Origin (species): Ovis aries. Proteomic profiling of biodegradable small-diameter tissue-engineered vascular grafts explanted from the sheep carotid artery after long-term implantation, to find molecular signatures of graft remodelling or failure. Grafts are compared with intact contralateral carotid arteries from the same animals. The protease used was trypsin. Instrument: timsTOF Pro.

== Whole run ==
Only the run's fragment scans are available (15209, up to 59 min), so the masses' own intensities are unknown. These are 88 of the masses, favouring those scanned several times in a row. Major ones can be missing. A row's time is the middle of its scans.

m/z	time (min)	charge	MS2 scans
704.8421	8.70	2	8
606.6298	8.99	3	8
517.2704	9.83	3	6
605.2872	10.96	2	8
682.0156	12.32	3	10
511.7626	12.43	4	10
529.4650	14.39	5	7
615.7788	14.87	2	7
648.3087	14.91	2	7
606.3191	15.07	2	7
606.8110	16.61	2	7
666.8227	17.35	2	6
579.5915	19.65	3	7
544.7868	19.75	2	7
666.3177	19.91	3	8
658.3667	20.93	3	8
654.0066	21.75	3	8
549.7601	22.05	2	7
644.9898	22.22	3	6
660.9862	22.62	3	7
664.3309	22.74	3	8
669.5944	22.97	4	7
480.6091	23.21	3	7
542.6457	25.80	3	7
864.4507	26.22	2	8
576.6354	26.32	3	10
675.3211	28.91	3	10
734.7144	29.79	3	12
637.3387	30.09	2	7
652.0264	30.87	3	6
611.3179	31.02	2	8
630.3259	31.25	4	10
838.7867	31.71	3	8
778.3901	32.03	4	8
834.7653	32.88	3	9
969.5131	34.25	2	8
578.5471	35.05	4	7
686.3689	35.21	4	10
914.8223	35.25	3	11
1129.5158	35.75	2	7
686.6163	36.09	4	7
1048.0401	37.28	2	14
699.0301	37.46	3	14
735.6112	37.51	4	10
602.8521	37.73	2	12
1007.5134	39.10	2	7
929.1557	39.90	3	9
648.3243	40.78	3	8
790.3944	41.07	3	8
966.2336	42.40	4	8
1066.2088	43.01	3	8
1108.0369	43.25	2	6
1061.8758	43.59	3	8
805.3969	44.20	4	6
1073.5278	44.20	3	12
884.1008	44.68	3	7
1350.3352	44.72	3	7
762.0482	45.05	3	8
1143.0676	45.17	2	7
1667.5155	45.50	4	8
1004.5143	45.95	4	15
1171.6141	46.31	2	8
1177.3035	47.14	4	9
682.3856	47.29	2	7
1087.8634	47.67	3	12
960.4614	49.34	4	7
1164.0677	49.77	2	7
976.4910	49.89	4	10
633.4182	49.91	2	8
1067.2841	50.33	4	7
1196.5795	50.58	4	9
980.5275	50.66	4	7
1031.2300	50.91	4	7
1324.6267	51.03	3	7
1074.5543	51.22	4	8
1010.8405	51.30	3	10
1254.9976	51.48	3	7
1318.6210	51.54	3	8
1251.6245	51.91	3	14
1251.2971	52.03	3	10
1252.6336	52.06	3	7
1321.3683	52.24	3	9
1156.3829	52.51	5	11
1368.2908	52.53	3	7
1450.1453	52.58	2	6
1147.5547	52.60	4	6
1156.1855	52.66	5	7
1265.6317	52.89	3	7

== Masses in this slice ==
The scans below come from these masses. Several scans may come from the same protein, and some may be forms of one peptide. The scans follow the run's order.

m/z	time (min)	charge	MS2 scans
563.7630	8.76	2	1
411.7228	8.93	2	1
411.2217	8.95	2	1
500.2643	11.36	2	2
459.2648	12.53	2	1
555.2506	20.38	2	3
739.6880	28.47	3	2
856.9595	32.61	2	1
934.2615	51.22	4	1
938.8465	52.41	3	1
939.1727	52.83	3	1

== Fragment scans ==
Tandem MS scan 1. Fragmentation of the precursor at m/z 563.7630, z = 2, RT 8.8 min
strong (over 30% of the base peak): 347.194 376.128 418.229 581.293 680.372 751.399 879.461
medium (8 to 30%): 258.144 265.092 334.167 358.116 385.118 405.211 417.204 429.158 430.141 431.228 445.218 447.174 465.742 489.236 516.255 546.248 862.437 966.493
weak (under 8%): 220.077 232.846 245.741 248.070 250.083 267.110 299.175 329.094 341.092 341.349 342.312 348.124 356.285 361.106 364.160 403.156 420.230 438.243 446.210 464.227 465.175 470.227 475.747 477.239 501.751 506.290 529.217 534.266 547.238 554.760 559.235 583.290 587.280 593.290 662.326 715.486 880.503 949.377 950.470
Sequence: C[+57.0215]SQAVYAAEK
Chance of being right: 99%
Protein: Cysteine and glycine-rich protein 1 (JEQ12_004058, A0A835ZW16)
Assigned peaks:
a2 220.077
b2 248.070
y2-H2O 258.144
internal QAV 299.175
y3 347.194
b3-H2O 358.116
b3 376.128
internal AVYA 405.211
y4 418.229
b4-H2O 429.158
b4-NH3 430.141
y8-H2O²⁺ 431.228
b5-NH3 529.217
p-H2O²⁺ 554.760
y5 581.293
y6 680.372
y7 751.399
y8-NH3 862.437
y8 879.461
y9 966.493

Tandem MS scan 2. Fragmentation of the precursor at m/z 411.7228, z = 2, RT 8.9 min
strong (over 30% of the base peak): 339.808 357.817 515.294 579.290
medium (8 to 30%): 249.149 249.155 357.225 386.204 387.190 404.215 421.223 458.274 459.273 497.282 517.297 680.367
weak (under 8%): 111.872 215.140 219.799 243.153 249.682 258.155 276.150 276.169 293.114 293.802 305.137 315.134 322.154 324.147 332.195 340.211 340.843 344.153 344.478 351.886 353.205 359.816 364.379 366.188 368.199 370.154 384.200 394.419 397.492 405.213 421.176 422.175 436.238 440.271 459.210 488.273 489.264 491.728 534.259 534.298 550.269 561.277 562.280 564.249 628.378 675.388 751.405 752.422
Sequence: AAYLQEK
Chance of being right: 85%
Other possibilities: other - 15%
Protein: Annexin A1 (ANXA1, A0AC11BLS4)
Assigned peaks:
y3-H2O 386.204
y3-NH3 387.190
y3 404.215
y4 517.297
y5 680.367
y6 751.405

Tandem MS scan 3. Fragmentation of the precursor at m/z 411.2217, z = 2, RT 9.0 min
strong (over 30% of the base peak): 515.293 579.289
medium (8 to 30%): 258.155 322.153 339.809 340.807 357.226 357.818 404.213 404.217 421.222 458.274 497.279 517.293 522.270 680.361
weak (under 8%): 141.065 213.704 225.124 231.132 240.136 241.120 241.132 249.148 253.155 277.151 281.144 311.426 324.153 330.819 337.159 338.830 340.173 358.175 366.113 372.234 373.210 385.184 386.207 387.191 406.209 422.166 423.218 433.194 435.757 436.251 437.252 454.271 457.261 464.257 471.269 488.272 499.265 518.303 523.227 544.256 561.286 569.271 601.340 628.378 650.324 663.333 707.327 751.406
Sequence: unknown

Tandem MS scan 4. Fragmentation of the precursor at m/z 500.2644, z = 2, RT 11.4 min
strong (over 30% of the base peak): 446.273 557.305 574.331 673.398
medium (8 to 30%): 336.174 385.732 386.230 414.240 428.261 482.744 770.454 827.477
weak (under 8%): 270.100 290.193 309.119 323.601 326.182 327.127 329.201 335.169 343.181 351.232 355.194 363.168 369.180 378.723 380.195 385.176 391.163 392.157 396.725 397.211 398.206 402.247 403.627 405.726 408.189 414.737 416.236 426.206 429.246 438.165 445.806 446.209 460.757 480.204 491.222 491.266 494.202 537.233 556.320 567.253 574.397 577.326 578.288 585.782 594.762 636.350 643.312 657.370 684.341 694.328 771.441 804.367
Sequence: GDGPVQGTIR
Chance of being right: 99%
Protein: Superoxide dismutase [Cu-Zn] (SOD1, P09670)
Assigned peaks:
b4-H2O 309.119
b4 327.127
internal DGPV 369.180
y7²⁺ 385.732
a5 398.206
y8-NH3²⁺ 405.726
b5-H2O 408.189
y8²⁺ 414.240
b5 426.206
y4-H2O 428.261
y4-NH3 429.246
y4 446.273
p-H2O²⁺ 491.266
b6-NH3 537.233
y5-H2O 556.320
y5-NH3 557.305
y5 574.331
y6 673.398
b8-H2O 694.328
y7 770.454
y8 827.477

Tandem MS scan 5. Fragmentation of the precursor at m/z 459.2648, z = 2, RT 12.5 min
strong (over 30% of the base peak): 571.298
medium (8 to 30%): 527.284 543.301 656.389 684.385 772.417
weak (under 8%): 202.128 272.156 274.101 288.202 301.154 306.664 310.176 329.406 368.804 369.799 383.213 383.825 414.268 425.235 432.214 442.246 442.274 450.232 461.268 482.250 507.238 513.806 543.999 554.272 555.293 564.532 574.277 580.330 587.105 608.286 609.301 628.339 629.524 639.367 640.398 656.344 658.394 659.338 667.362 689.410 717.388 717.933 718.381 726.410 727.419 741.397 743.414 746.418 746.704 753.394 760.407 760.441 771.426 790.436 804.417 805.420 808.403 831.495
Sequence: not identified

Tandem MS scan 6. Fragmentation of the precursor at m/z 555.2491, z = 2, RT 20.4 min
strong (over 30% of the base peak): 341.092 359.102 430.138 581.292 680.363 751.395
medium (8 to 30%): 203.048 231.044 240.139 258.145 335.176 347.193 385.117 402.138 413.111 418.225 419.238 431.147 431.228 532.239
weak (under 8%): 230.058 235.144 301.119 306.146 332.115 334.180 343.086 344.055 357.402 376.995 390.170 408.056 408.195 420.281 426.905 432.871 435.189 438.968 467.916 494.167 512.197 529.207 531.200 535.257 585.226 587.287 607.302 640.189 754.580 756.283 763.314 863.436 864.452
Against scan 1, this peptide measures about 17.03 Da lighter. Shared peaks include scan 1's y3, y4, y5, y6 and y7. Shifted by that mass: scan 1's b2 to 231.044, b3 to 359.102.
Sequence: C[+39.9949]SQAVYAAEK
Chance of being right: 75%
Other possibilities: other - 25%
Protein: Cysteine and glycine-rich protein 1 (JEQ12_004058, A0A835ZW16), if the peptide is right
Assigned peaks:
a2 203.048
b2 231.044
y2-H2O 258.145
internal YAA 306.146
b3-H2O 341.092
y3 347.193
b3 359.102
b4-NH3 413.111
y4 418.225
b4 430.138
y8-H2O²⁺ 431.228
internal YAAE 435.189
b5 529.207
y5 581.292
y6 680.363
y7 751.395
b7 763.314

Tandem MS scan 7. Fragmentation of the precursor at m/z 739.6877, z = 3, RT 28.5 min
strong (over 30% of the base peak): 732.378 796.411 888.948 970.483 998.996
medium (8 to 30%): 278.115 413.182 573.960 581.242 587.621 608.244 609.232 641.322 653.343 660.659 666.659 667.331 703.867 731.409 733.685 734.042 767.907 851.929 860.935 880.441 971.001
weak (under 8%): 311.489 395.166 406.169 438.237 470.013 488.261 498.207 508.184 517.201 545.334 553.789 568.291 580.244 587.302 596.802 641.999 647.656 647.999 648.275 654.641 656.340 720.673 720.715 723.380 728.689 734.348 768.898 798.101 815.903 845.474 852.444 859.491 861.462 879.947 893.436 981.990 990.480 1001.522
Sequence: GYGYGQGAGTLSMDKGESLGIR
Chance of being right: 99%
Protein: Cysteine and glycine-rich protein 1 (JEQ12_004058, A0A835ZW16)
Assigned peaks:
b3 278.115
b5 498.207
y5 545.334
y11²⁺ 596.802
b6-H2O 608.244
b6-NH3 609.232
y12²⁺ 653.343
y13²⁺ 703.867
y14-H2O²⁺ 723.380
y7 731.409
y14²⁺ 732.378
p-H2O³⁺ 733.685
y15²⁺ 767.907
y16²⁺ 796.411
y17-NH3²⁺ 851.929
y8 859.491
y18-H2O²⁺ 879.947
y18-NH3²⁺ 880.441
y18²⁺ 888.948
y19²⁺ 970.483
y20-NH3²⁺ 990.480
y20²⁺ 998.996

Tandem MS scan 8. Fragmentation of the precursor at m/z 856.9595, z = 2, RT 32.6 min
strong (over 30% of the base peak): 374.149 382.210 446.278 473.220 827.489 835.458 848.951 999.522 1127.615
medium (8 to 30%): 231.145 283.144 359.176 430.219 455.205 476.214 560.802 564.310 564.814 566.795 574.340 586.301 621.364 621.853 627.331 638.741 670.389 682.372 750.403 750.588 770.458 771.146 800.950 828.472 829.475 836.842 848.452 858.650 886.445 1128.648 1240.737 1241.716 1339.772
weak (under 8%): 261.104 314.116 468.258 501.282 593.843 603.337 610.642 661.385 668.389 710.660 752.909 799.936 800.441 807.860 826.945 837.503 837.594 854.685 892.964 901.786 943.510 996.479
Sequence: [+43.0058]-AVC[+57.0215]VLKGDGPVQGTIR
Chance of being right: 85%
Other possibilities: other - 15%
Protein: Superoxide dismutase [Cu-Zn] (SOD1, P09670)
Assigned peaks:
internal VC[+57.0215]V 359.176
b3 374.149
internal GPVQ 382.210
y4 446.278
b4-H2O 455.205
b4 473.220
internal C[+57.0215]VLK 501.282
y11²⁺ 564.310
y11²⁺ isotope 564.814
b5 586.301
y13-H2O²⁺ 661.385
y13²⁺ 670.389
y14²⁺ 750.403
y7 770.458
y15²⁺ 799.936
y15²⁺ isotope 800.441
p-NH3²⁺ 848.452
p-NH3²⁺ isotope 848.951
b8 886.445
y10 999.522
y11 1127.615
y13 1339.772

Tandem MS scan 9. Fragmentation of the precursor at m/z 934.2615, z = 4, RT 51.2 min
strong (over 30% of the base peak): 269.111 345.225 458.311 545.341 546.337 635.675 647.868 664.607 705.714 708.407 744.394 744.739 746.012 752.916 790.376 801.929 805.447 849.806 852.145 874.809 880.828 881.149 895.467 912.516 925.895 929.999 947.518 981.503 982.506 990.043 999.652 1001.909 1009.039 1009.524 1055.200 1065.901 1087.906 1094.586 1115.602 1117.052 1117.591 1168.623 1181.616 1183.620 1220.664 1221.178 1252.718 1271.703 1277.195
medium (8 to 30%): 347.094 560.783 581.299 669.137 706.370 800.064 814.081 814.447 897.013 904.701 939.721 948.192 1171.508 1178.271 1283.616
Sequence: HVGDLGNVKADKNGVAIVDIVDPLISLSGEYSIIGR
Chance of being right: 90%
Protein: Superoxide dismutase [Cu-Zn] (SOD1, P09670)
Assigned peaks:
y3 345.225
y4 458.311
y5 545.341
b21³⁺ 705.714
y6 708.407
b15-NH3²⁺ 744.394
y14²⁺ 752.916
y15-NH3²⁺ 801.929
b26³⁺ 880.828
p-NH3⁴⁺ 929.999
b28³⁺ 947.518
y9 981.503
b30³⁺ 1009.524
y10 1094.586
b22²⁺ 1115.602
y11 1181.616
b24²⁺ 1220.664
b25²⁺ 1277.195

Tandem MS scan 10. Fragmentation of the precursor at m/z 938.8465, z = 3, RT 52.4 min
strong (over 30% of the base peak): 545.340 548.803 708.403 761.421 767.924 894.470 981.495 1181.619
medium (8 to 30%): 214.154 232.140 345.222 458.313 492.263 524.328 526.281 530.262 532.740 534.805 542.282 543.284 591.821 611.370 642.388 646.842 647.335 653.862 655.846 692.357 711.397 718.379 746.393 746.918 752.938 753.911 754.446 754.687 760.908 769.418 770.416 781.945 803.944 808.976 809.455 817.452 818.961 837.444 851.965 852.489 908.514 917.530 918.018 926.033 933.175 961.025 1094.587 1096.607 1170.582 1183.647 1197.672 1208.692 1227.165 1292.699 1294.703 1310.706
Compared with scan 9, the neutral mass is about 919.50 Da lighter. Shared peaks include that scan's y3, y4, y5, y6, y9, y10 and y11. Shifted by that mass, divided by the ion's charge: that scan's b22²⁺ to 655.846 (b13²⁺ here), b24²⁺ to 760.908 (b15²⁺ here), b25²⁺ to 817.452 (b16²⁺ here).
Sequence: ADKNGVAIVDIVDPLISLSGEYSIIGR
Chance of being right: 99%
Protein: Superoxide dismutase [Cu-Zn] (SOD1, P09670)
Assigned peaks:
y2 232.140
y3 345.222
y4 458.313
b10²⁺ 492.263
y5 545.340
b11²⁺ 548.803
b13-H2O²⁺ 646.842
b13-NH3²⁺ 647.335
b13²⁺ 655.846
y6 708.403
b15²⁺ 760.908
b8 769.418
b16²⁺ 817.452
y7 837.444
b17-H2O²⁺ 851.965
y8 894.470
b18-H2O²⁺ 908.514
b18²⁺ 917.530
p-NH3³⁺ 933.175
b19²⁺ 961.025
y9 981.495
y10 1094.587
b11 1096.607
b23-NH3²⁺ 1170.582
y11 1181.619
b24-NH3²⁺ 1227.165
b13-H2O 1292.699
y12 1294.703
b13 1310.706

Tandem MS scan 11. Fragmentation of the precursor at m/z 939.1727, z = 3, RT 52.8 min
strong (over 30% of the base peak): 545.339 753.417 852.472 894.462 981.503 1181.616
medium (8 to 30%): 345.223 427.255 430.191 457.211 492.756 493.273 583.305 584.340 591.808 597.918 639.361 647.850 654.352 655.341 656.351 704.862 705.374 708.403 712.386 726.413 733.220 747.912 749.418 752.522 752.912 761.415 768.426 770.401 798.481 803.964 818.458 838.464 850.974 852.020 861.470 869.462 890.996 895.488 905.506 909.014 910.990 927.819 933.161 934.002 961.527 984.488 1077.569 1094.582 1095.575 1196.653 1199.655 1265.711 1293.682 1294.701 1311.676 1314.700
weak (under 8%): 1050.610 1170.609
Relative to scan 10, the neutral mass is about 0.98 Da heavier. The peaks in common include that scan's y3, y5, y6, y8, y9, y10, y11 and y12. Shifted by that mass, divided by the ion's charge: scan 10's b8 to 770.401, b10²⁺ to 492.756, b13 to 1311.676, b13²⁺ to 656.351, b15²⁺ to 761.415.
Sequence: ADKN[+0.9840]GVAIVDIVDPLISLSGEYSIIGR
Chance of being right: 95%
Protein: Superoxide dismutase [Cu-Zn] (SOD1, P09670)
Assigned peaks:
y3 345.223
internal VDIV 427.255
b4 430.191
b10²⁺ 492.756
y5 545.339
y12²⁺ 647.850
b13²⁺ 656.351
b14²⁺ 704.862
y6 708.403
y14²⁺ 752.912
b15²⁺ 761.415
b8 770.401
y16-H2O²⁺ 850.974
b17-H2O²⁺ 852.472
b17²⁺ 861.470
b9 869.462
y8 894.462
b18-H2O²⁺ 909.014
p-H2O³⁺ 933.161
b19²⁺ 961.527
y9 981.503
b10 984.488
y10-NH3 1077.569
y10 1094.582
b23-H2O²⁺ 1170.609
y11 1181.616
b12 1196.653
b13-H2O 1293.682
y12 1294.701
b13 1311.676

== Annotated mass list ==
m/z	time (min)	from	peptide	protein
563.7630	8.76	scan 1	C[+57.0215]SQAVYAAEK	Cysteine and glycine-rich protein 1 (A0A835ZW16)
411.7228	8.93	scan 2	AAYLQEK	ANXA1
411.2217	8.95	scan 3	not assigned	-
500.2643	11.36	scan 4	GDGPVQGTIR	SOD1
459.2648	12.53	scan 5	not assigned	-
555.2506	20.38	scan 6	C[+39.9949]SQAVYAAEK (uncertain)	Cysteine and glycine-rich protein 1 (A0A835ZW16), if the peptide is right
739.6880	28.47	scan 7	GYGYGQGAGTLSMDKGESLGIR	Cysteine and glycine-rich protein 1 (A0A835ZW16)
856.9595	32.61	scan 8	[+43.0058]-AVC[+57.0215]VLKGDGPVQGTIR	SOD1
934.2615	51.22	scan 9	HVGDLGNVKADKNGVAIVDIVDPLISLSGEYSIIGR	SOD1
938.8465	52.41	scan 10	ADKNGVAIVDIVDPLISLSGEYSIIGR	SOD1
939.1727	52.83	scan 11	ADKN[+0.9840]GVAIVDIVDPLISLSGEYSIIGR	SOD1

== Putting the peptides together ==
- Scans 1 and 7: 2 peptides of Cysteine and glycine-rich protein 1 (JEQ12_004058, A0A835ZW16). These scans cover residues 94-115 and 146-155 of its 217 residues. Scan 6 may belong here too.
- Scans 4, 8, 9, 10 and 11: 4 peptides of Superoxide dismutase [Cu-Zn] (SOD1, P09670). These scans cover residues 5-20 and 79-114 of its 152 residues.